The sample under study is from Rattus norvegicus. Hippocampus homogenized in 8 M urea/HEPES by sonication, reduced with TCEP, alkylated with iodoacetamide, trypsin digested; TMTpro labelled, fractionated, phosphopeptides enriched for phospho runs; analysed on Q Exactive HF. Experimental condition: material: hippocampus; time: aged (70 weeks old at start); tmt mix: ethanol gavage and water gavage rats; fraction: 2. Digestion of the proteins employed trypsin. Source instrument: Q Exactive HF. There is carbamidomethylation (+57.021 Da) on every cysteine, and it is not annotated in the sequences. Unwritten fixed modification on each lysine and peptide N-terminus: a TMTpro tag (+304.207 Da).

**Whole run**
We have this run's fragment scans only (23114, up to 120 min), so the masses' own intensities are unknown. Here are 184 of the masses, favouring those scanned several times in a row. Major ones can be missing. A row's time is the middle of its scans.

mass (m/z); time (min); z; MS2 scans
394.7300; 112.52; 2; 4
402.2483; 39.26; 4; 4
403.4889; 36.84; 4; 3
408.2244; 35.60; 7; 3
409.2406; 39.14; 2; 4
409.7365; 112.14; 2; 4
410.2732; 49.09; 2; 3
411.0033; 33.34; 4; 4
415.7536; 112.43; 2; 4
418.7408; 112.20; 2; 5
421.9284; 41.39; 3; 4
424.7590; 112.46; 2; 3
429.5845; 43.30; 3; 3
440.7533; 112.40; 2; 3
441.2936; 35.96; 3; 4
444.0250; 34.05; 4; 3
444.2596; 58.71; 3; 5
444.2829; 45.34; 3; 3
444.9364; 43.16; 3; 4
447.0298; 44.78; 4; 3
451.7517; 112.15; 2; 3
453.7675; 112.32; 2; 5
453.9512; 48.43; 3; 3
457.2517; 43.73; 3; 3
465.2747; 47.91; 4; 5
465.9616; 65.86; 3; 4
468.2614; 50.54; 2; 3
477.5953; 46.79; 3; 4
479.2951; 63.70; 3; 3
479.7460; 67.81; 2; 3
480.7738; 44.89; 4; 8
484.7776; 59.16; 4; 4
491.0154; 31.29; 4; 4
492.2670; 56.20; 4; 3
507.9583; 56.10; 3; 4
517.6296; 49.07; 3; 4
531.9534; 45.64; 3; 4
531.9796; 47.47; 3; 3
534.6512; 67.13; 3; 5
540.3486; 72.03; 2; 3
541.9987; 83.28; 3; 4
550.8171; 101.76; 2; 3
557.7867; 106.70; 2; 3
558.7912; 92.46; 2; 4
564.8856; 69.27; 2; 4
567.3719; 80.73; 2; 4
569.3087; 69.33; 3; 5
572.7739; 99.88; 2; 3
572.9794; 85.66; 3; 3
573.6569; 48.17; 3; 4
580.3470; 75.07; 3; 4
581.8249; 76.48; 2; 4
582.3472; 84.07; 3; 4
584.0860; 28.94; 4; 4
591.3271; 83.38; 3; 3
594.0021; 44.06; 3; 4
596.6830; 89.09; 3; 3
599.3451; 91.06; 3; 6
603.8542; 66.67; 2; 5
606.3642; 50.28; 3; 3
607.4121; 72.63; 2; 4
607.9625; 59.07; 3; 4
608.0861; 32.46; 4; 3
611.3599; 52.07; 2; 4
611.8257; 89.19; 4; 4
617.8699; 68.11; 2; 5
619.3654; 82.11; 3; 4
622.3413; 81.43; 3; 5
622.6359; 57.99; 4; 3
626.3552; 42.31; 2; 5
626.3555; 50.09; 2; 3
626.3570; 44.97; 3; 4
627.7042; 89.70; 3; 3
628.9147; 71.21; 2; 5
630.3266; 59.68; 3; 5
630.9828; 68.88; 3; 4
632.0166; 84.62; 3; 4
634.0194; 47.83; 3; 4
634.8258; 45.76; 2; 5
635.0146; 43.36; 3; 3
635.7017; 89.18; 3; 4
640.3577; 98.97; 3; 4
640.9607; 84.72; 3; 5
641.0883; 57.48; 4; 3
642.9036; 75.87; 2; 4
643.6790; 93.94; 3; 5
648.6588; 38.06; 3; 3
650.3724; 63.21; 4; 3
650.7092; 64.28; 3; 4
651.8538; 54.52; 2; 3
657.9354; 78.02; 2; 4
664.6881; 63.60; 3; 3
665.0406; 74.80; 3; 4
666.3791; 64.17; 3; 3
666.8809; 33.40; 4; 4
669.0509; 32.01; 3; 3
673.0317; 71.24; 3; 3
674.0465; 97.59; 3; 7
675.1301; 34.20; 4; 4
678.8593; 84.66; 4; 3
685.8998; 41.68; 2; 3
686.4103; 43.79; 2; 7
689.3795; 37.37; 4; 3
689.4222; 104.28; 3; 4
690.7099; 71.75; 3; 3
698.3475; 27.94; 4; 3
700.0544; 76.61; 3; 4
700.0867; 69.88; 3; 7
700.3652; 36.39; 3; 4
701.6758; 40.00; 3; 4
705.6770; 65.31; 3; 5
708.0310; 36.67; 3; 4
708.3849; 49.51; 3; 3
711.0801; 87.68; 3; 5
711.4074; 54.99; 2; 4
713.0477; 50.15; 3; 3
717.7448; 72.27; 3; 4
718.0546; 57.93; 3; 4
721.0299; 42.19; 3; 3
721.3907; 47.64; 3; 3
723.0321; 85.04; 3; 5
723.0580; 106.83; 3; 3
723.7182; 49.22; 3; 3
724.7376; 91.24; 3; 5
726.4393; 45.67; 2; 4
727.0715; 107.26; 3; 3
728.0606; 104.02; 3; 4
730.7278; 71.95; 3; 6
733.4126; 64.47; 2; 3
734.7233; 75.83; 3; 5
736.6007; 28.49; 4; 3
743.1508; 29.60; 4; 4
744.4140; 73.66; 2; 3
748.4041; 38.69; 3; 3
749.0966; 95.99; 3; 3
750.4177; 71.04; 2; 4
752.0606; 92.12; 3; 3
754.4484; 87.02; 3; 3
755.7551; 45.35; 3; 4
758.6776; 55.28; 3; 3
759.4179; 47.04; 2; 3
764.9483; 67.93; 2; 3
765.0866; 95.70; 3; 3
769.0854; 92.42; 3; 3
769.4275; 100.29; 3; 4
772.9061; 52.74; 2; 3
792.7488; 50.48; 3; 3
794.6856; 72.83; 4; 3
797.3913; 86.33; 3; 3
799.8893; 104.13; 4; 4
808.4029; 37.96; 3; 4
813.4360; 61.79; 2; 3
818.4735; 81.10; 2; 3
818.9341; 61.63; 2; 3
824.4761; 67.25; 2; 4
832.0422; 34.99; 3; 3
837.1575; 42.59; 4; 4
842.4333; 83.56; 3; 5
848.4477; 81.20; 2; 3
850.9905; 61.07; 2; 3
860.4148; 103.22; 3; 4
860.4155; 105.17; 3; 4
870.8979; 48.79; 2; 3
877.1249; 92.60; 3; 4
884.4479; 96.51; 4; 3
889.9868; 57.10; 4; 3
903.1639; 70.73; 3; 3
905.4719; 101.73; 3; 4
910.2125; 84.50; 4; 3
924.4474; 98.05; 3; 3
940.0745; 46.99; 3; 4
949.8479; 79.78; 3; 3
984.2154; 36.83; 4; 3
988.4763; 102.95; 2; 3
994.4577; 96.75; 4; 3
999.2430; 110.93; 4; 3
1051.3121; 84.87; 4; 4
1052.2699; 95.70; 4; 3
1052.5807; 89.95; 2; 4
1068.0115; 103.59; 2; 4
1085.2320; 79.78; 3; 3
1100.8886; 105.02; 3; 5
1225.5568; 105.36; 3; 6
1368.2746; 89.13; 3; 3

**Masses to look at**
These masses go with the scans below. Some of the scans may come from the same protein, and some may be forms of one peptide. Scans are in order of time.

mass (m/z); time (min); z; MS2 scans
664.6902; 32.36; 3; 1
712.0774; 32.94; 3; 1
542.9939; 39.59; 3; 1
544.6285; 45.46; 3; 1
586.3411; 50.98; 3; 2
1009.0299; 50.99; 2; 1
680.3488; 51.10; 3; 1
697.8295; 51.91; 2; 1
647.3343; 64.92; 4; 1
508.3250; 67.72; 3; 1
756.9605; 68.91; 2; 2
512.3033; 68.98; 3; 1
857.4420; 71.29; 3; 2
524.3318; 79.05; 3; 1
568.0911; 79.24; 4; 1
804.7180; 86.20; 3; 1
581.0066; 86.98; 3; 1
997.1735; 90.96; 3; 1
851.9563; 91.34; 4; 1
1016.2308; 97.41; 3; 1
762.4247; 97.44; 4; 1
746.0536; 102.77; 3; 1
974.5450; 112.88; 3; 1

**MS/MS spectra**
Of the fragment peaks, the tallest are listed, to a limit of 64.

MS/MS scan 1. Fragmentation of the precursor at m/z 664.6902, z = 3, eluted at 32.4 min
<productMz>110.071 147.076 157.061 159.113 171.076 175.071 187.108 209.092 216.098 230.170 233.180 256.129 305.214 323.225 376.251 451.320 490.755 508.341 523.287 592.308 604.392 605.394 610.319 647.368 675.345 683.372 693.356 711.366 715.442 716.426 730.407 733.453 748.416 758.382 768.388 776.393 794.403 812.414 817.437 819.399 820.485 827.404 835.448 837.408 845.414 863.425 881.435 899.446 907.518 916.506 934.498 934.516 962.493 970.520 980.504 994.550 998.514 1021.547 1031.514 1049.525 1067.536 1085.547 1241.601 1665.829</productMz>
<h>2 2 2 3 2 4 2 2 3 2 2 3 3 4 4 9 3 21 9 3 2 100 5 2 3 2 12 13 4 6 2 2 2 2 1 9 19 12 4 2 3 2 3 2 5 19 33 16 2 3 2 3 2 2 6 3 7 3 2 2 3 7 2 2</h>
Putative peptide: AM(ox)STTSVSSSQPGK
Confidence: 0.99
From: Drebrin-like protein (Dbnl, Q9JHL4)
Peaks accounted for: 147.076 int. SS-CO, 157.061 int. SS-H2O, 159.113 int. SV-CO, 175.071 int. SS, 187.108 int. SV, 216.098 int. SQ, 305.214 intact tag, 376.251 b(1)+, 451.320 y(1)+, 508.341 y(2)+, 523.287 b(2)+, 592.308 b(3)-H2O+, 605.394 y(3)+, 610.319 b(3)+, 647.368 b(4)-CH4SO+, 683.372 a(4)+, 693.356 b(4)-H2O+, 711.366 b(4)+, 715.442 y(4)-H2O+, 716.426 y(4)-NH3+, 733.453 y(4)+, 748.416 b(5)-CH4SO+, 794.403 b(5)-H2O+, 812.414 b(5)+, 820.485 y(5)+, 835.448 b(6)-CH4SO+, 881.435 b(6)-H2O+, 899.446 b(6)+, 907.518 y(6)+, 934.516 b(7)-CH4SO+, 970.520 a(7)+, 980.504 b(7)-H2O+, 994.550 y(7)+, 998.514 b(7)+, 1021.547 b(8)-CH4SO+, 1067.536 b(8)-H2O+, 1085.547 b(8)+, 1241.601 b(10)-H2O+

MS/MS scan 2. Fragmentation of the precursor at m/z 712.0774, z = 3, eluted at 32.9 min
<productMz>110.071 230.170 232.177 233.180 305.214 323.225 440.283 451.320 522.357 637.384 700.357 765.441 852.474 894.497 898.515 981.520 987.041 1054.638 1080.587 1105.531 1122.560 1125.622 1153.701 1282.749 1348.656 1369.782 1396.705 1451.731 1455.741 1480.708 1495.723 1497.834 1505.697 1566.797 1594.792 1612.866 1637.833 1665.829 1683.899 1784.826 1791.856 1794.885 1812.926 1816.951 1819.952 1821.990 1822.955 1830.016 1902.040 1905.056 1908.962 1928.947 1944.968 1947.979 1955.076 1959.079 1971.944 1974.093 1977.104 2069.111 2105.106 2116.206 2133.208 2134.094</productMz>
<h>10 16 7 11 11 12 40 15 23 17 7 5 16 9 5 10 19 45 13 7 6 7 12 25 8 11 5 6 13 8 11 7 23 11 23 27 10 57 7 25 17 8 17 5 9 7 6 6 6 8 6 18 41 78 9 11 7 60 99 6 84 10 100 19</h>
Putative peptide: KTTDVESQDAK
Confidence: 0.99
From: Zinc finger protein 830 (Znf830, Q3MHS2)
Peaks accounted for: 305.214 intact tag, 451.320 y(1)+, 522.357 y(2)+, 637.384 y(3)+, 765.441 y(4)+, 852.474 y(5)+, 981.520 y(6)+, 1054.638 b(4)+, 1080.587 y(7)+, 1153.701 b(5)+, 1282.749 b(6)+, 1369.782 b(7)+, 1497.834 b(8)+, 1612.866 b(9)+, 1683.899 b(10)+

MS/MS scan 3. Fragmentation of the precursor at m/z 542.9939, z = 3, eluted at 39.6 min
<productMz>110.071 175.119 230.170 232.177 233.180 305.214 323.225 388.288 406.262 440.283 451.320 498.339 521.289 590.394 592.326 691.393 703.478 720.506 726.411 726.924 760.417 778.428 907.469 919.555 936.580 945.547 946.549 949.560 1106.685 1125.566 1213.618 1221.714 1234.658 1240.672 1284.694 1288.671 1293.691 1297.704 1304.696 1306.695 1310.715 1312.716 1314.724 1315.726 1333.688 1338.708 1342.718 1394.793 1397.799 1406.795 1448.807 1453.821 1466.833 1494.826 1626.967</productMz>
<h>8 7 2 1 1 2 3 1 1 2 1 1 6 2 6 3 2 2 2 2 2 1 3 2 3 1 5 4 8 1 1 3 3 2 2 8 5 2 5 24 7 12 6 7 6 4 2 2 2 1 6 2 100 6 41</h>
Putative peptide: TN(deam)AVSEIKR
Confidence: 0.90
From: Drebrin-like protein (Dbnl, Q9JHL4)
Peaks accounted for: 175.119 y(1)+, 305.214 intact tag, 406.262 b(1)+, 521.289 b(2)+, 590.394 y(2)-NH3+, 592.326 b(3)+, 691.393 b(4)+, 703.478 y(3)-NH3+, 720.506 y(3)+, 726.924 b(8)++, 760.417 b(5)-H2O+, 778.428 b(5)+, 907.469 b(6)+, 919.555 y(5)-NH3+, 936.580 y(5)+, 1106.685 y(7)+, 1221.714 y(8)+, 1626.967 p+

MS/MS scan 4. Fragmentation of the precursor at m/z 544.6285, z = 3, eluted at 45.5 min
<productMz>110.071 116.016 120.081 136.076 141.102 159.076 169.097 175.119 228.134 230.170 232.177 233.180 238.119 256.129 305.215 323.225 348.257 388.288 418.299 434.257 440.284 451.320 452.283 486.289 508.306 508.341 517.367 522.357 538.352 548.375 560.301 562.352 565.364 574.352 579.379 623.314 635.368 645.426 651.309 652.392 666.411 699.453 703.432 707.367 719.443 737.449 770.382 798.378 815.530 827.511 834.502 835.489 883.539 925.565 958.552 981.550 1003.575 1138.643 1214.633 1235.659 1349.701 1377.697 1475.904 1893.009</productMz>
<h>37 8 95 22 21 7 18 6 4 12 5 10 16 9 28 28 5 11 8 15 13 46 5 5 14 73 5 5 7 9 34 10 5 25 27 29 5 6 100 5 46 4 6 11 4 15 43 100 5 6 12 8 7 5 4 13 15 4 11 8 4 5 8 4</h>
Putative peptide: EGCFPASAGK
Confidence: 0.99
From: Reelin (Reln, P58751)
Peaks accounted for: 120.081 imm F, 141.102 int. PA-CO, 159.076 int. AS, 169.097 int. PA, 238.119 int. PAS-H2O, 256.129 int. PAS, 305.215 intact tag, 434.257 b(1)+, 451.320 y(1)+, 508.341 y(2)+, 562.352 y(3)-NH3+, 579.379 y(3)+, 623.314 a(3)+, 651.309 b(3)+, 666.411 y(4)+, 719.443 y(5)-H2O+, 737.449 y(5)+, 770.382 a(4)+, 798.378 b(4)+, 834.502 y(6)+

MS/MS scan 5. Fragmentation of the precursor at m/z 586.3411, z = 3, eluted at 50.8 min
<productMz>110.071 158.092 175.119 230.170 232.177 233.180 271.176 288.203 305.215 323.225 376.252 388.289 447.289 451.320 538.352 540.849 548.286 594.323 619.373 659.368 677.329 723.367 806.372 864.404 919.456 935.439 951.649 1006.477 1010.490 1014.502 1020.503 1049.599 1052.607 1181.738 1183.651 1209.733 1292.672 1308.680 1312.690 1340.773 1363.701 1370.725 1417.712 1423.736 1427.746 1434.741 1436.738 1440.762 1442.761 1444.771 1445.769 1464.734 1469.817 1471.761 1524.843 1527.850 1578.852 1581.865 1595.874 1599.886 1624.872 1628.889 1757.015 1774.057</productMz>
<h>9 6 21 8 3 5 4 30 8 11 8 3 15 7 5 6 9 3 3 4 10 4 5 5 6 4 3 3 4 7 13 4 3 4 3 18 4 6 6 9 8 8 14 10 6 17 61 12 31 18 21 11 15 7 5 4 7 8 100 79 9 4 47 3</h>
Putative peptide: KTLEEMELR
Confidence: 0.99
From: ERC protein 2 (Erc2, Q8K3M6) (or a close relative)
Peaks accounted for: 158.092 y(1)-NH3+, 175.119 y(1)+, 271.176 y(2)-NH3+, 288.203 y(2)+, 305.215 intact tag, 540.849 b(4)++, 548.286 y(4)+, 677.329 y(5)+, 806.372 y(6)+, 919.456 y(7)+, 951.649 b(3)+, 1020.503 y(8)+, 1181.738 a(5)+, 1209.733 b(5)+, 1340.773 b(6)+, 1469.817 b(7)+, 1757.015 p+

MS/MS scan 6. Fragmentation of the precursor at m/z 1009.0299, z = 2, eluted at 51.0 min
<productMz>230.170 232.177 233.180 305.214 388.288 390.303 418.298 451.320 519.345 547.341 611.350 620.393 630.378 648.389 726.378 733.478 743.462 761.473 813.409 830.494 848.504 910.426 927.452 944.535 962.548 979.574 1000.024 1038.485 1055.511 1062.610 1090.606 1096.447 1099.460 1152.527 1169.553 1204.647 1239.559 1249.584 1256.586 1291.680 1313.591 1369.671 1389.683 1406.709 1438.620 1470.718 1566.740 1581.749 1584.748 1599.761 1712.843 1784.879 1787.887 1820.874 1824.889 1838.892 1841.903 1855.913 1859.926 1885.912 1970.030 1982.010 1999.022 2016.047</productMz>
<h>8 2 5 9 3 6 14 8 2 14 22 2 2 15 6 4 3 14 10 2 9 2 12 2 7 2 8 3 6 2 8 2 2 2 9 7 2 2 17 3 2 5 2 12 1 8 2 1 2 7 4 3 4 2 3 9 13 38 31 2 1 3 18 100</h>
Putative peptide: LETLSNQNSDCK
Confidence: 0.99
From: ERC protein 2 (Erc2, Q8K3M6)
Peaks accounted for: 305.214 intact tag, 390.303 a(1)+, 418.298 b(1)+, 451.320 y(1)+, 519.345 a(2)+, 547.341 b(2)+, 611.350 y(2)+, 620.393 a(3)+, 630.378 b(3)-H2O+, 648.389 b(3)+, 726.378 y(3)+, 733.478 a(4)+, 743.462 b(4)-H2O+, 761.473 b(4)+, 813.409 y(4)+, 830.494 b(5)-H2O+, 848.504 b(5)+, 910.426 y(5)-NH3+, 927.452 y(5)+, 944.535 b(6)-H2O+, 962.548 b(6)+, 1000.024 p-H2O++, 1038.485 y(6)-NH3+, 1055.511 y(6)+, 1062.610 a(7)+, 1090.606 b(7)+, 1152.527 y(7)-NH3+, 1169.553 y(7)+, 1204.647 b(8)+, 1239.559 y(8)-NH3+, 1256.586 y(8)+, 1291.680 b(9)+, 1369.671 y(9)+, 1389.683 b(10)-NH3+, 1406.709 b(10)+, 1470.718 y(10)+, 1566.740 b(11)+, 1581.749 y(11)-H2O+, 1599.761 y(11)+

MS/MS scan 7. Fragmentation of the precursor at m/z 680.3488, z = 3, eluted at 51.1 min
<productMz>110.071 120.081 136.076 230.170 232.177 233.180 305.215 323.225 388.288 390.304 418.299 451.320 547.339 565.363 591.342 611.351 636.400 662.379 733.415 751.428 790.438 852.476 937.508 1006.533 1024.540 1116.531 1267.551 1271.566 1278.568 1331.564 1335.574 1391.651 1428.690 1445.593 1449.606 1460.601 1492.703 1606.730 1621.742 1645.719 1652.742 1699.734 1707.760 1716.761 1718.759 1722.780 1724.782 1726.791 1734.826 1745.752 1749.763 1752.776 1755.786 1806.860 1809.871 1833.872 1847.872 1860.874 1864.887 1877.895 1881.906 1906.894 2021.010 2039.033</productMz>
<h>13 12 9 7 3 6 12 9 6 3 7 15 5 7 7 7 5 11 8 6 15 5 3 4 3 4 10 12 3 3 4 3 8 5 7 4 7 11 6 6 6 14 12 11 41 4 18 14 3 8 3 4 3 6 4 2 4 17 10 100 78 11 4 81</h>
Putative peptide: LETLSNQNSDCK and a sodium ion in place of a proton (+21.982 Da), position not fixed by the fragments
Confidence: 0.40
From: ERC protein 2 (Erc2, Q8K3M6), if the peptide is right
Peaks accounted for: 305.215 intact tag, 390.304 a(1)+, 418.299 b(1)+, 451.320 y(1)+, 547.339 b(2)+, 611.351 y(2)+, 1278.568 y(8)+, 1391.651 y(9)+, 1428.690 b(10)+, 1492.703 y(10)+, 1621.742 y(11)+, 2039.033 p+

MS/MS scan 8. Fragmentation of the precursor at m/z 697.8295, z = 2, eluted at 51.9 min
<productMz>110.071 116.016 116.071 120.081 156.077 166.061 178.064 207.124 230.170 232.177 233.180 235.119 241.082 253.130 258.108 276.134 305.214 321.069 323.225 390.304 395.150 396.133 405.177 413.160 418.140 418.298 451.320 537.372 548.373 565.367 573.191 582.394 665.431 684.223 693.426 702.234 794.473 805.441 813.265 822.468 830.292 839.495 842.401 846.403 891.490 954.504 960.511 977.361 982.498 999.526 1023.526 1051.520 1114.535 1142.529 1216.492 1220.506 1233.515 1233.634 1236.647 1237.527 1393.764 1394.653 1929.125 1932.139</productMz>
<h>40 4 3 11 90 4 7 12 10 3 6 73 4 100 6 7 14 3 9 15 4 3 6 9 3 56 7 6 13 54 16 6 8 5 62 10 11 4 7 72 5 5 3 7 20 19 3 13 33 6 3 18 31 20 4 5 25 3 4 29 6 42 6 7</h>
Putative peptide: LFQECCPH
Confidence: 0.99
From: Heterogeneous nuclear ribonucleoprotein K (Hnrnpk, P61980)
Peaks accounted for: 110.071 imm H, 120.081 imm F, 156.077 y(1)+, 235.119 y(2)-H2O+, 253.130 y(2)+, 258.108 int. QE, 276.134 int. FQ, 305.214 intact tag, 321.069 int. CC, 390.304 a(1)+, 395.150 y(3)-H2O+, 405.177 int. FQE, 413.160 y(3)+, 418.140 int. QEC, 418.298 b(1)+, 537.372 a(2)+, 565.367 b(2)+, 573.191 y(4)+, 665.431 a(3)+, 684.223 y(5)-H2O+, 693.426 b(3)+, 702.234 y(5)+, 794.473 a(4)+, 805.441 b(4)-NH3+, 813.265 y(6)-NH3+, 822.468 b(4)+, 830.292 y(6)+, 954.504 a(5)+, 977.361 y(7)+, 982.498 b(5)+, 1114.535 a(6)+, 1142.529 b(6)+, 1394.653 p+

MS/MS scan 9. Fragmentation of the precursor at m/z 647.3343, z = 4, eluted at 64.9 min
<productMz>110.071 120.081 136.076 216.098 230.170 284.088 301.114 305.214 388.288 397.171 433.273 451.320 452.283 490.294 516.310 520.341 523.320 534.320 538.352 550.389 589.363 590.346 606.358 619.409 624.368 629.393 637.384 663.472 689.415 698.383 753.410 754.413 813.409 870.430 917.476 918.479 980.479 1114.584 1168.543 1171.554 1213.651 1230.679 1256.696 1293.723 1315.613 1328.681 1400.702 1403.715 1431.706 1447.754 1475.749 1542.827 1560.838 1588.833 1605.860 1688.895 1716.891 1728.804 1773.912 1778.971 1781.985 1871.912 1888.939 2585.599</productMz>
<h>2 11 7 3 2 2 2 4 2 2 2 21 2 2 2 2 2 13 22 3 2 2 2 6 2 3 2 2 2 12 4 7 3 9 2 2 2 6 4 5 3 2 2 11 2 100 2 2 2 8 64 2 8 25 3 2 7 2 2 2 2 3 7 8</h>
Putative peptide: YYRPTEVDFLQGDCSK
Confidence: 0.99
From: GDP-mannose 4,6 dehydratase (Gmds, F7FFK9)
Peaks accounted for: 120.081 imm F, 136.076 imm Y, 301.114 int. QGD, 305.214 intact tag, 451.320 y(1)+, 520.341 y(2)-H2O+, 538.352 y(2)+, 698.383 y(3)+, 813.409 y(4)+, 870.430 y(5)+, 980.479 y(6)-H2O+, 1114.584 b(6)+, 1213.651 b(7)+, 1328.681 b(8)+, 1447.754 a(9)+, 1475.749 b(9)+, 1560.838 a(10)+, 1588.833 b(10)+, 1688.895 a(11)+, 1716.891 b(11)+, 1773.912 b(12)+, 1871.912 b(13)-NH3+, 1888.939 b(13)+

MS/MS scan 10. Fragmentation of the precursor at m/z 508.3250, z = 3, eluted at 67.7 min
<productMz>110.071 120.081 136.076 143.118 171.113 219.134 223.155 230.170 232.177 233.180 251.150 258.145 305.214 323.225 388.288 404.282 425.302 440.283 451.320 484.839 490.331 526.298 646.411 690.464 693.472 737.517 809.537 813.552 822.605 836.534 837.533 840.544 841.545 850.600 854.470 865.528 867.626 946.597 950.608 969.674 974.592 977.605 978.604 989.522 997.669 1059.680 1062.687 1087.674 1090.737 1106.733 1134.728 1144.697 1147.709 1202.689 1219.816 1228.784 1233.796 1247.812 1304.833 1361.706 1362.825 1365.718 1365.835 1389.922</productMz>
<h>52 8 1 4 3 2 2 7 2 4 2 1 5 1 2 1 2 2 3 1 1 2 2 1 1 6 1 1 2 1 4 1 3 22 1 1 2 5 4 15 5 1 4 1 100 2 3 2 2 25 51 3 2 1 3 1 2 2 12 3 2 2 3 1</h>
Putative peptide: KLFHLGLS
Confidence: 0.98
From: Sulfide:quinone oxidoreductase, mitochondrial (Sqor, A0A9K3Y7D1)
Peaks accounted for: 110.071 imm H, 120.081 imm F, 143.118 int. LG-CO, 171.113 int. LG, 219.134 y(2)+, 223.155 int. HL-CO, 251.150 int. HL, 258.145 y(3)-H2O+, 305.214 intact tag, 490.331 b(3)-H2O++, 526.298 y(5)+, 737.517 b(1)+, 822.605 a(2)+, 850.600 b(2)+, 969.674 a(3)+, 997.669 b(3)+, 1106.733 a(4)+, 1134.728 b(4)+, 1219.816 a(5)+, 1247.812 b(5)+, 1304.833 b(6)+

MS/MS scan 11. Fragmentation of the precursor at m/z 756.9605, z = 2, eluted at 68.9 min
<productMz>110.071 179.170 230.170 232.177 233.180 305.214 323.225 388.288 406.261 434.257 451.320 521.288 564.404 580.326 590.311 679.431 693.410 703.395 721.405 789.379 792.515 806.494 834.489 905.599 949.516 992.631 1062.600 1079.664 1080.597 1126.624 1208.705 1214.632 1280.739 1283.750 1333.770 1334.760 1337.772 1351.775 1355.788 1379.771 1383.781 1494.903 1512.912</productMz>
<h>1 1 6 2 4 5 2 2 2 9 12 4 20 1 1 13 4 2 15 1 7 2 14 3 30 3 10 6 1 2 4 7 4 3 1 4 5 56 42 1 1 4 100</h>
Putative peptide: ESSLIDLK
Confidence: 0.99
From: ERC protein 2 (Erc2, Q8K3M6)
Peaks accounted for: 305.214 intact tag, 406.261 a(1)+, 434.257 b(1)+, 451.320 y(1)+, 521.288 b(2)+, 564.404 y(2)+, 580.326 a(3)+, 590.311 b(3)-H2O+, 679.431 y(3)+, 693.410 a(4)+, 703.395 b(4)-H2O+, 721.405 b(4)+, 792.515 y(4)+, 806.494 a(5)+, 834.489 b(5)+, 905.599 y(5)+, 949.516 b(6)+, 992.631 y(6)+, 1062.600 b(7)+, 1079.664 y(7)+, 1512.912 p+

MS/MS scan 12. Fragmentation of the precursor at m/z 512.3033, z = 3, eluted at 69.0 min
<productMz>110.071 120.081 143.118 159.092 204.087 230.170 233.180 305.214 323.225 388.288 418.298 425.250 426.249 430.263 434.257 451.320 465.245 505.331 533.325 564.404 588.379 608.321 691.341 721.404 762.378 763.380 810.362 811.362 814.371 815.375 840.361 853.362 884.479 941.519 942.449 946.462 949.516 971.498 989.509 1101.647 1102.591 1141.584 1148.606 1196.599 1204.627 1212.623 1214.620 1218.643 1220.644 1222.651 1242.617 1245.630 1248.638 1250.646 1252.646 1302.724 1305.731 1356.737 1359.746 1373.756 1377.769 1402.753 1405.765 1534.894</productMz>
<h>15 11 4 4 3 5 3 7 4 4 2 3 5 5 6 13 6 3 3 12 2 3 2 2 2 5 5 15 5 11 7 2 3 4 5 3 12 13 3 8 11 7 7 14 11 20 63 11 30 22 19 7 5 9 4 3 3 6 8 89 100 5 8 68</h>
Putative peptide: ESSLIDLK and a sodium ion in place of a proton (+21.982 Da), position not fixed by the fragments
Confidence: 0.40
From: ERC protein 2 (Erc2, Q8K3M6), if the peptide is right
Peaks accounted for: 305.214 intact tag, 434.257 b(1)+, 451.320 y(1)+, 564.404 y(2)+, 608.321 b(3)+, 721.404 b(4)+, 971.498 b(6)+, 1101.647 y(7)+, 1534.894 p+

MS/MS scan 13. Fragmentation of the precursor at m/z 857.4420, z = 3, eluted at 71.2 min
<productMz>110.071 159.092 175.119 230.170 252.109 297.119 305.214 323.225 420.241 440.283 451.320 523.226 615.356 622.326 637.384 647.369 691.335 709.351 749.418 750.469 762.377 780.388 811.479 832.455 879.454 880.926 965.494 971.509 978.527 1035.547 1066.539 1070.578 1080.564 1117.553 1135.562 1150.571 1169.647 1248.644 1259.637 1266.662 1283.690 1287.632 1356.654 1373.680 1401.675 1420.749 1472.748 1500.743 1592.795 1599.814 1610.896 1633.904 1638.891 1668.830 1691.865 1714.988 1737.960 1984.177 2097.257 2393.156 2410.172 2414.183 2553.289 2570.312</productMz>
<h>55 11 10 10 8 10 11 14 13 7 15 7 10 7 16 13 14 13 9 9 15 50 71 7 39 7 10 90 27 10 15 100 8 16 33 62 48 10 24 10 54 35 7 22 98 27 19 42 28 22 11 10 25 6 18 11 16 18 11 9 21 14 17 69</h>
Putative peptide: DAMSAVVGDHNVVCPVAQLAGR
Confidence: 0.99
From: Acetylcholinesterase (Ache, P37136)
Peaks accounted for: 110.071 imm H, 175.119 y(1)+, 252.109 int. HN, 305.214 intact tag, 420.241 b(1)+, 615.356 y(6)+, 691.335 b(4)-H2O+, 709.351 b(4)+, 762.377 b(5)-H2O+, 780.388 b(5)+, 811.479 y(8)+, 879.454 b(6)+, 971.509 y(9)+, 978.527 b(7)+, 1035.547 b(8)+, 1070.578 y(10)+, 1150.571 b(9)+, 1169.647 y(11)+, 1259.637 a(10)+, 1266.662 y(12)-NH3+, 1283.690 y(12)+, 1287.632 b(10)+, 1373.680 a(11)+, 1401.675 b(11)+, 1420.749 y(13)+, 1472.748 a(12)+, 1500.743 b(12)+, 1592.795 y(15)+, 1599.814 b(13)+, 1691.865 y(16)+, 2570.312 p+

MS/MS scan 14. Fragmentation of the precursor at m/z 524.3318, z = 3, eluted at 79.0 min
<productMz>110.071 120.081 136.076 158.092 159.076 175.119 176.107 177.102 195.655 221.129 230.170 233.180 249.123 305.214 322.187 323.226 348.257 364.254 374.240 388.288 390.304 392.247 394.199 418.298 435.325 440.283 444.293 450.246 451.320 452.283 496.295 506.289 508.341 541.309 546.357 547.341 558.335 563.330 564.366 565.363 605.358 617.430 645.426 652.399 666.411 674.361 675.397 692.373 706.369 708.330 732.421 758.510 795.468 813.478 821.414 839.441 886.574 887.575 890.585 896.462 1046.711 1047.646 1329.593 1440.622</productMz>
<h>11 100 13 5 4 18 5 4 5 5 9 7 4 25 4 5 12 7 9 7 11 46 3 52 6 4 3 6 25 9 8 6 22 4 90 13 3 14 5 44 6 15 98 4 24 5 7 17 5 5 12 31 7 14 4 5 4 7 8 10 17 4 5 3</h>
Putative peptide: IQVIFTGGK
Confidence: 0.99
From: Asc-type amino acid transporter 1 (Slc7a10, P63116)
Peaks accounted for: 120.081 imm F, 159.076 int. TG, 221.129 int. FT-CO, 249.123 int. FT, 305.214 intact tag, 390.304 a(1)+, 418.298 b(1)+, 451.320 y(1)+, 508.341 y(2)+, 546.357 b(2)+, 565.363 y(3)+, 617.430 a(3)+, 645.426 b(3)+, 666.411 y(4)+, 758.510 b(4)+, 795.468 y(5)-H2O+, 813.478 y(5)+, 887.575 b(5)-H2O+

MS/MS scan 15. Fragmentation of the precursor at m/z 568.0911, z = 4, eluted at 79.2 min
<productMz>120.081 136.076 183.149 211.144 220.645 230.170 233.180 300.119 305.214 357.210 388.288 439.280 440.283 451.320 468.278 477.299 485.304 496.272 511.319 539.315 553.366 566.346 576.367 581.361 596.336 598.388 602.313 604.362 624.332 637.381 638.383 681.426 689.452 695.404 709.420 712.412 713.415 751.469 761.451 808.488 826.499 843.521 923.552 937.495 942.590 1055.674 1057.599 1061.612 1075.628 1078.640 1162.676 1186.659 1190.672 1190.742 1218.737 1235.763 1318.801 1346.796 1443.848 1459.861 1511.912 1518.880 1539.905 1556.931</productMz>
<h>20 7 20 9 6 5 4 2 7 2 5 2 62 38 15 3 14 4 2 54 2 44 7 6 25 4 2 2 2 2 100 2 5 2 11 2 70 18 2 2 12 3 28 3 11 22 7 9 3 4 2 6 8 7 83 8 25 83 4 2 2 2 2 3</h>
Putative peptide: no peptide assigned

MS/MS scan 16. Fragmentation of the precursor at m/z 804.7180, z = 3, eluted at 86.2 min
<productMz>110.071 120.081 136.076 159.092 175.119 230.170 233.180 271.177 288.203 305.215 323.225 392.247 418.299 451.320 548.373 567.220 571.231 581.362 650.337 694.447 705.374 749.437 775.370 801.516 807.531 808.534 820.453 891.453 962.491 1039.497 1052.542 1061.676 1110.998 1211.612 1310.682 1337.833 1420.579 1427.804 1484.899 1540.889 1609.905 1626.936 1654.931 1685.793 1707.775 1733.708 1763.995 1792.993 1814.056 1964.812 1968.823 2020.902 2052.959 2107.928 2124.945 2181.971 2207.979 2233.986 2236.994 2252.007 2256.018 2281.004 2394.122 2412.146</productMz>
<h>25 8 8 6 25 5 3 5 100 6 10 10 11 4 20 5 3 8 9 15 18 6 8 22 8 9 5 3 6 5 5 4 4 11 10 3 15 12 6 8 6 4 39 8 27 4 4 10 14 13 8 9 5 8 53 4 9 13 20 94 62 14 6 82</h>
Putative peptide: SPTDWALFTYEGNSNDIR + a sodium ion in place of a proton (+21.982 Da) (site open)
Confidence: 0.40
From: Drebrin-like protein (Dbnl, Q9JHL4), if the peptide is right
Peaks accounted for: 120.081 imm F, 136.076 imm Y, 159.092 imm W, 175.119 y(1)+, 271.177 y(2)-NH3+, 288.203 y(2)+, 305.215 intact tag, 392.247 b(1)+, 705.374 b(4)+, 775.370 y(7)+, 891.453 b(5)+, 962.491 b(6)+, 1707.775 y(14)+, 2020.902 y(17)+, 2107.928 b(16)-NH3+, 2124.945 b(16)+, 2412.146 p+

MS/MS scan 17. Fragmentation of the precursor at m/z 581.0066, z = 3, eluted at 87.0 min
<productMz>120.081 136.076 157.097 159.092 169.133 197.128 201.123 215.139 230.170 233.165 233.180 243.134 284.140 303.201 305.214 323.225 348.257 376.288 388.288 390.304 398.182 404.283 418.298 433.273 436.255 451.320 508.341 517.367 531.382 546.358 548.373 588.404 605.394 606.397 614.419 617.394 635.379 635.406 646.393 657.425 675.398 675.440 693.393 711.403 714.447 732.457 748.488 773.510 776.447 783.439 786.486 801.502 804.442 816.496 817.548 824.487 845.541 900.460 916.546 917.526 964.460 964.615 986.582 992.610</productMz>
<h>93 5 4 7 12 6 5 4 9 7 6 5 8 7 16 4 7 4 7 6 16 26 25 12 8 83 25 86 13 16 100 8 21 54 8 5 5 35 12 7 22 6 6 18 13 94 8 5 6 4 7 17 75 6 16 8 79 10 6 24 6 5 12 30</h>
Putative peptide: QLEEILEMK
Confidence: 0.99
From: ERC protein 2 (Erc2, Q8K3M6)
Peaks accounted for: 305.214 intact tag, 433.273 b(1)+, 451.320 y(1)+, 546.358 b(2)+, 675.398 b(3)+, 693.393 y(3)-H2O+, 711.403 y(3)+, 776.447 a(4)+, 804.442 b(4)+, 824.487 y(4)+, 917.526 b(5)+

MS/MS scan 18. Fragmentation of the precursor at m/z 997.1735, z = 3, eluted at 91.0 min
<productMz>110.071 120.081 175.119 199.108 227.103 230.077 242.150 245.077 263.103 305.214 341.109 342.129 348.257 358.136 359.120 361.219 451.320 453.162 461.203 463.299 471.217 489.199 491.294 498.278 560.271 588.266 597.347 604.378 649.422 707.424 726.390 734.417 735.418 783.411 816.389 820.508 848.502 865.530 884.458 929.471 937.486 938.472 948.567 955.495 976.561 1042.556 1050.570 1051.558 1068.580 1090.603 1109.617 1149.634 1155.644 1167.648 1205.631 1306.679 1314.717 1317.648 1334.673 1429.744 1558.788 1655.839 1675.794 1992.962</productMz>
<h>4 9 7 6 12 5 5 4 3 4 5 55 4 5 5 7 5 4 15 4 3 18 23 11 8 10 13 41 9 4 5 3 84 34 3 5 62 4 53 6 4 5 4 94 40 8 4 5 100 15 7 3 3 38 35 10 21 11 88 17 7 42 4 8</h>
Putative peptide: WLMLQNDEPEDFVIATGEVHSVR
Confidence: 0.99
From: GDP-mannose 4,6 dehydratase (Gmds, F7FFK9)
Peaks accounted for: 110.071 imm H, 120.081 imm F, 175.119 y(1)+, 199.108 int. EP-CO, 227.103 int. EP, 230.077 int. ND, 242.150 int. LQ, 245.077 int. DE, 263.103 int. DF, 305.214 intact tag, 341.109 int. NDE-H2O, 342.129 int. DEP, 358.136 int. QND, 359.120 int. NDE, 361.219 y(3)+, 463.299 a(1)+, 471.217 int. LQND, 489.199 int. PEDF, 491.294 b(1)+, 498.278 y(4)+, 588.266 int. PEDFV, 597.347 y(5)+, 604.378 b(2)+, 707.424 a(3)+, 726.390 y(6)+, 735.418 b(3)+, 783.411 y(7)+, 820.508 a(4)+, 848.502 b(4)+, 884.458 y(8)+, 937.486 y(9)-H2O+, 938.472 y(9)-NH3+, 948.567 a(5)+, 955.495 y(9)+, 976.561 b(5)+, 1050.570 y(10)-H2O+, 1051.558 y(10)-NH3+, 1068.580 y(10)+, 1090.603 b(6)+, 1149.634 y(11)-H2O+, 1167.648 y(11)+, 1205.631 b(7)+, 1306.679 a(8)+, 1314.717 y(12)+, 1317.648 b(8)-NH3+, 1334.673 b(8)+, 1429.744 y(13)+, 1558.788 y(14)+, 1655.839 y(15)+, 1675.794 b(11)+

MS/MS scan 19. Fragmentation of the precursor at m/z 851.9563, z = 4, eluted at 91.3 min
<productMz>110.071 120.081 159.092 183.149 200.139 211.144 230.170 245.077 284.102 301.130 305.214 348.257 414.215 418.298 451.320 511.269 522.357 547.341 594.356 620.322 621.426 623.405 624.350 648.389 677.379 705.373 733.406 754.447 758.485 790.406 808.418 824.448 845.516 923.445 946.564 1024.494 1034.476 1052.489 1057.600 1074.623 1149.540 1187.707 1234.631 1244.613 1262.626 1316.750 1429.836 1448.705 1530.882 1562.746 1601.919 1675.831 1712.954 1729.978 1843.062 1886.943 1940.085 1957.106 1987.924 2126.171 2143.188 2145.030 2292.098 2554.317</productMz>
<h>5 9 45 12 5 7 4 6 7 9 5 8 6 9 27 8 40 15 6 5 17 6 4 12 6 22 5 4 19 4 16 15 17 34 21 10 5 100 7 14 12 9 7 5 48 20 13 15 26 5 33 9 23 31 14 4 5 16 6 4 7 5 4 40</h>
Putative peptide: LETCDEPLWNIQATIELQTSHVAK
Confidence: 0.99
From: Calsyntenin-3 (Clstn3, Q8R553)
Peaks accounted for: 110.071 imm H, 159.092 imm W, 183.149 int. PL-CO, 211.144 int. PL, 245.077 int. DE, 301.130 int. WN, 305.214 intact tag, 414.215 int. LWN, 418.298 b(1)+, 451.320 y(1)+, 511.269 int. PLWN, 522.357 y(2)+, 547.341 b(2)+, 594.356 y(8)++, 621.426 y(3)+, 624.350 int. PLWNI, 648.389 b(3)+, 758.485 y(4)+, 790.406 b(4)-H2O+, 808.418 b(4)+, 845.516 y(5)+, 923.445 b(5)+, 946.564 y(6)+, 1024.494 a(6)+, 1034.476 b(6)-H2O+, 1052.489 b(6)+, 1057.600 y(7)-NH3+, 1074.623 y(7)+, 1149.540 b(7)+, 1187.707 y(8)+, 1234.631 a(8)+, 1244.613 b(8)-H2O+, 1262.626 b(8)+, 1316.750 y(9)+, 1429.836 y(10)+, 1448.705 b(9)+, 1530.882 y(11)+, 1562.746 b(10)+, 1601.919 y(12)+, 1675.831 b(11)+, 1712.954 y(13)-NH3+, 1729.978 y(13)+, 1843.062 y(14)+, 1940.085 y(15)-NH3+, 1957.106 y(15)+, 2126.171 y(16)-NH3+, 2143.188 y(16)+

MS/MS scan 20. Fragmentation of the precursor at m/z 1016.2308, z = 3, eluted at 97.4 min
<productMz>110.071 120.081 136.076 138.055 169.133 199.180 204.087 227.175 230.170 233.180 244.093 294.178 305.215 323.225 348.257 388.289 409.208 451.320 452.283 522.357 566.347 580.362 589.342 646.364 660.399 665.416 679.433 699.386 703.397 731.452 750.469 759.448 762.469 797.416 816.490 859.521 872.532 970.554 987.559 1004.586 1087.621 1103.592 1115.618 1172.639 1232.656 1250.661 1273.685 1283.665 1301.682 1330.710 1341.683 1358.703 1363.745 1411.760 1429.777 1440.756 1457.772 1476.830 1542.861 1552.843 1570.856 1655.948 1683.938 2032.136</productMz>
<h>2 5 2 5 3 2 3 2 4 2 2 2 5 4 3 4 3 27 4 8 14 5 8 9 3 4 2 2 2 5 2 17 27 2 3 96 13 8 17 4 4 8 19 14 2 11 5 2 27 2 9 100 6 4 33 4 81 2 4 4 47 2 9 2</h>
Putative peptide: FHGILDQGEGVLIIFDEPPVDK
Confidence: 0.99
From: 26S proteasome non-ATPase regulatory subunit 11 (Psmd11, F1LMZ8)
Peaks accounted for: 110.071 imm H, 120.081 imm F, 199.180 int. IL-CO, 227.175 int. IL, 244.093 int. DQ, 305.215 intact tag, 409.208 int. PPVD, 451.320 y(1)+, 452.283 b(1)+, 566.347 y(2)+, 589.342 b(2)+, 646.364 b(3)+, 665.416 y(3)+, 731.452 a(4)+, 759.448 b(4)+, 762.469 y(4)+, 859.521 y(5)+, 872.532 b(5)+, 970.554 y(6)-H2O+, 987.559 b(6)+, 1087.621 a(7)+, 1103.592 y(7)+, 1115.618 b(7)+, 1172.639 b(8)+, 1232.656 y(8)-H2O+, 1250.661 y(8)+, 1273.685 a(9)+, 1283.665 b(9)-H2O+, 1301.682 b(9)+, 1330.710 a(10)+, 1341.683 b(10)-NH3+, 1358.703 b(10)+, 1363.745 y(9)+, 1429.777 a(11)+, 1440.756 b(11)-NH3+, 1457.772 b(11)+, 1476.830 y(10)+, 1542.861 a(12)+, 1552.843 b(12)-H2O+, 1570.856 b(12)+, 1655.948 a(13)+, 1683.938 b(13)+

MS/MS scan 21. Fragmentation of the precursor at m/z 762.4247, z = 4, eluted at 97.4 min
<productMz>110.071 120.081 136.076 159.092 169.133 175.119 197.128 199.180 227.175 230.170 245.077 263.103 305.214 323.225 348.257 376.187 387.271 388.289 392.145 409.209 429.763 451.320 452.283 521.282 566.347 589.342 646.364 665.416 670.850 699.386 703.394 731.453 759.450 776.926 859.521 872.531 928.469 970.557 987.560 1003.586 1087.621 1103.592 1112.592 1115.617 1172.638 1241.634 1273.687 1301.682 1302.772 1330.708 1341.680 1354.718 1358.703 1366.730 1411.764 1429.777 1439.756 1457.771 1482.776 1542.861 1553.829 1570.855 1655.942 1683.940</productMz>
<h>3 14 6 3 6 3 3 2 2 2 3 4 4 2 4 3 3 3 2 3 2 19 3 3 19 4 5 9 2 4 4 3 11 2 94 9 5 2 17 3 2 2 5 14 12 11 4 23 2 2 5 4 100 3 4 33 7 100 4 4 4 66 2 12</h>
Same neutral mass as scan 20, at another charge and at about the same time. Shared peaks include scan 20's b(11)+, b(12)+, b(13)+, y(1)+, y(2)+, y(3)+, y(5)+ and y(7)+.
Putative peptide: FHGILDQGEGVLIIFDEPPVDK
Confidence: 0.99
From: 26S proteasome non-ATPase regulatory subunit 11 (Psmd11, F1LMZ8)
Peaks accounted for: 110.071 imm H, 120.081 imm F, 169.133 int. PV-CO, 197.128 int. PV, 199.180 int. IL-CO, 227.175 int. IL, 245.077 int. DE, 263.103 int. FD, 305.214 intact tag, 376.187 int. IFD, 392.145 int. FDE, 409.209 int. PPVD, 451.320 y(1)+, 452.283 b(1)+, 566.347 y(2)+, 589.342 b(2)+, 646.364 b(3)+, 665.416 y(3)+, 670.850 b(10)-H2O++, 731.453 a(4)+, 759.450 b(4)+, 776.926 b(12)-H2O++, 859.521 y(5)+, 872.531 b(5)+, 970.557 y(6)-H2O+, 987.560 b(6)+, 1087.621 a(7)+, 1103.592 y(7)+, 1115.617 b(7)+, 1172.638 b(8)+, 1273.687 a(9)+, 1301.682 b(9)+, 1330.708 a(10)+, 1341.680 b(10)-NH3+, 1358.703 b(10)+, 1429.777 a(11)+, 1439.756 b(11)-H2O+, 1457.771 b(11)+, 1542.861 a(12)+, 1553.829 b(12)-NH3+, 1570.855 b(12)+, 1655.942 a(13)+, 1683.940 b(13)+

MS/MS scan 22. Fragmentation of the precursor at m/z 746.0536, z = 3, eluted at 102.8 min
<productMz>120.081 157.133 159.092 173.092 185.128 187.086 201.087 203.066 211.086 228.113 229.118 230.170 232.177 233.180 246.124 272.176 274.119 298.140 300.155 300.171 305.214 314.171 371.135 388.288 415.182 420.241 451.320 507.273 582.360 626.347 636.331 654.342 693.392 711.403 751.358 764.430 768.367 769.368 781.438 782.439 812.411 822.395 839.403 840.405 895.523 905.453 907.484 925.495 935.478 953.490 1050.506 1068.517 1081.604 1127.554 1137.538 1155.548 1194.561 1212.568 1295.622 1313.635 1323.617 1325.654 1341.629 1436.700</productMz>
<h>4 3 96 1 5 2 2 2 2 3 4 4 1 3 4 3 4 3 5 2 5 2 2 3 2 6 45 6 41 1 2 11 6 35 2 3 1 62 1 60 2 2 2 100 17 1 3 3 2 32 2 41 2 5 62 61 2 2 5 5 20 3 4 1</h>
Putative peptide: DSFDALDSWLAEMK
Confidence: 0.99
From: DnaJ homolog subfamily C member 27 (Dnajc27, Q6IML7)
Peaks accounted for: 120.081 imm F, 157.133 int. AL-CO, 159.092 imm W, 173.092 int. AE-CO, 185.128 int. AL, 201.087 int. AE, 203.066 int. DS, 229.118 int. LD, 246.124 int. SW-CO, 272.176 int. WL-CO, 274.119 int. SW, 300.155 int. DAL, 300.171 int. WL, 305.214 intact tag, 314.171 int. LAE, 415.182 int. DALD, 420.241 b(1)+, 451.320 y(1)+, 507.273 b(2)+, 582.360 y(2)+, 626.347 a(3)+, 636.331 b(3)-H2O+, 654.342 b(3)+, 693.392 y(3)-H2O+, 711.403 y(3)+, 751.358 b(4)-H2O+, 764.430 y(4)-H2O+, 769.368 b(4)+, 782.439 y(4)+, 812.411 a(5)+, 822.395 b(5)-H2O+, 840.405 b(5)+, 895.523 y(5)+, 925.495 a(6)+, 935.478 b(6)-H2O+, 953.490 b(6)+, 1050.506 b(7)-H2O+, 1068.517 b(7)+, 1081.604 y(6)+, 1127.554 a(8)+, 1137.538 b(8)-H2O+, 1155.548 b(8)+, 1313.635 a(9)+, 1323.617 b(9)-H2O+, 1341.629 b(9)+, 1436.700 b(10)-H2O+

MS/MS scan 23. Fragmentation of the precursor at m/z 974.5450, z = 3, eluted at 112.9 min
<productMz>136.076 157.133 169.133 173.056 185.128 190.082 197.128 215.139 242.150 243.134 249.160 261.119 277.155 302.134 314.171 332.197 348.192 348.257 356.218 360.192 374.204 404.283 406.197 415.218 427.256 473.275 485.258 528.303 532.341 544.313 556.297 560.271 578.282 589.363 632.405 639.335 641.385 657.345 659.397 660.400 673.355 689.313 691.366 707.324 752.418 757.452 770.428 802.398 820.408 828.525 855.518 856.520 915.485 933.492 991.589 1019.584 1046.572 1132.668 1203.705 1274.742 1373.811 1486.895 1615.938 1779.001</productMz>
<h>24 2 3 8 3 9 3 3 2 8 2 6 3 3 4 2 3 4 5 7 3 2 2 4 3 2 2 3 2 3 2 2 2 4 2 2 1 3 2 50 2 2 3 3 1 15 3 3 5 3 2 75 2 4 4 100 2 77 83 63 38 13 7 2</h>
Putative peptide: VGAGAPVYLAAVLEYLTAEILELAGN
Confidence: 0.99
From: Histone H2A type 1-C (P0C169) (or a close relative)
Peaks accounted for: 136.076 imm Y, 157.133 int. LA-CO, 169.133 int. PV-CO, 173.056 y(2)-NH3+, 185.128 int. LA, 190.082 y(2)+, 197.128 int. PV, 215.139 int. LT, 242.150 int. AAV, 243.134 int. LE, 249.160 int. YL-CO, 261.119 y(3)+, 277.155 int. YL, 302.134 int. TAE, 314.171 int. AEI, 348.192 int. YLA, 356.218 int. EIL, 360.192 int. PVY, 374.204 y(4)+, 404.283 b(1)+, 406.197 int. LEY, 415.218 int. LTAE, 427.256 int. AEIL, 473.275 int. PVYL, 485.258 int. EILE, 532.341 b(3)+, 544.313 int. PVYLA, 589.363 b(4)+, 632.405 a(5)+, 660.400 b(5)+, 757.452 b(6)+, 828.525 a(7)+, 856.520 b(7)+, 991.589 a(8)+, 1019.584 b(8)+, 1132.668 b(9)+, 1203.705 b(10)+, 1274.742 b(11)+, 1373.811 b(12)+, 1486.895 b(13)+, 1615.938 b(14)+, 1779.001 b(15)+

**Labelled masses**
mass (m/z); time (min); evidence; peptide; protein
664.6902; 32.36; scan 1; AM(ox)STTSVSSSQPGK; Dbnl
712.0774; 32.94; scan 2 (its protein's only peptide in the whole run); KTTDVESQDAK; Znf830 (rests on one peptide)
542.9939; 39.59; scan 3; TN(deam)AVSEIKR; Dbnl
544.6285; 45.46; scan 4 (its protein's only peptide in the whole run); EGCFPASAGK; Reln (rests on one peptide)
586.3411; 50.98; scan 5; KTLEEMELR; Erc2 (or a close relative)
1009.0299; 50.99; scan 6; LETLSNQNSDCK; Erc2
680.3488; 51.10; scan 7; LETLSNQNSDCK, carrying a sodium ion in place of a proton (+21.982 Da) at an undetermined site (only a guess); Erc2, if the peptide is right
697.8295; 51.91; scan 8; LFQECCPH; Hnrnpk
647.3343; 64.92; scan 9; YYRPTEVDFLQGDCSK; Gmds
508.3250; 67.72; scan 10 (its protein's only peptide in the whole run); KLFHLGLS; Sqor (rests on one peptide)
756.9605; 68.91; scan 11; ESSLIDLK; Erc2
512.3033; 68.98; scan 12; ESSLIDLK and a sodium ion in place of a proton (+21.982 Da), position not fixed by the fragments (only a guess); Erc2, if the peptide is right
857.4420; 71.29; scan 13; DAMSAVVGDHNVVCPVAQLAGR; Ache
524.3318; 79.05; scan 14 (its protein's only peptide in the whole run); IQVIFTGGK; Slc7a10 (rests on one peptide)
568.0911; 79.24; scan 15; unknown; -
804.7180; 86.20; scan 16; SPTDWALFTYEGNSNDIR and a sodium ion in place of a proton (+21.982 Da), position not fixed by the fragments (only a guess); Dbnl, if the peptide is right
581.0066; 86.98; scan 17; QLEEILEMK; Erc2
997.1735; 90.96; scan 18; WLMLQNDEPEDFVIATGEVHSVR; Gmds
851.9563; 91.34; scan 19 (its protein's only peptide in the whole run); LETCDEPLWNIQATIELQTSHVAK; Clstn3 (rests on one peptide)
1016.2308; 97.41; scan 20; FHGILDQGEGVLIIFDEPPVDK; Psmd11
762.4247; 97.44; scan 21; FHGILDQGEGVLIIFDEPPVDK; Psmd11
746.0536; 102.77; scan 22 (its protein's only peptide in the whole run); DSFDALDSWLAEMK; Dnajc27 (rests on one peptide)
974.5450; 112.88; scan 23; VGAGAPVYLAAVLEYLTAEILELAGN; Histone H2A type 1-C (P0C169) (or a close relative)

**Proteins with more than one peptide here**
- Scans 1 and 3: 2 peptides of Drebrin-like protein (Dbnl, Q9JHL4). These scans cover residues 165-173 and 275-288 of its 436 residues. Scan 16 may belong here too.
- Scans 5, 6, 11 and 17: 4 peptides of ERC protein 2 (Erc2, Q8K3M6). These scans cover residues 282-290, 457-468, 640-647 and 847-855 of its 957 residues. 1 of the peptides could also come from a close relative. Scans 7 and 12 may belong here too.
- Scans 9 and 18: 2 peptides of GDP-mannose 4,6 dehydratase (Gmds, F7FFK9). These scans cover residues 260-282 and 323-338 of its 372 residues.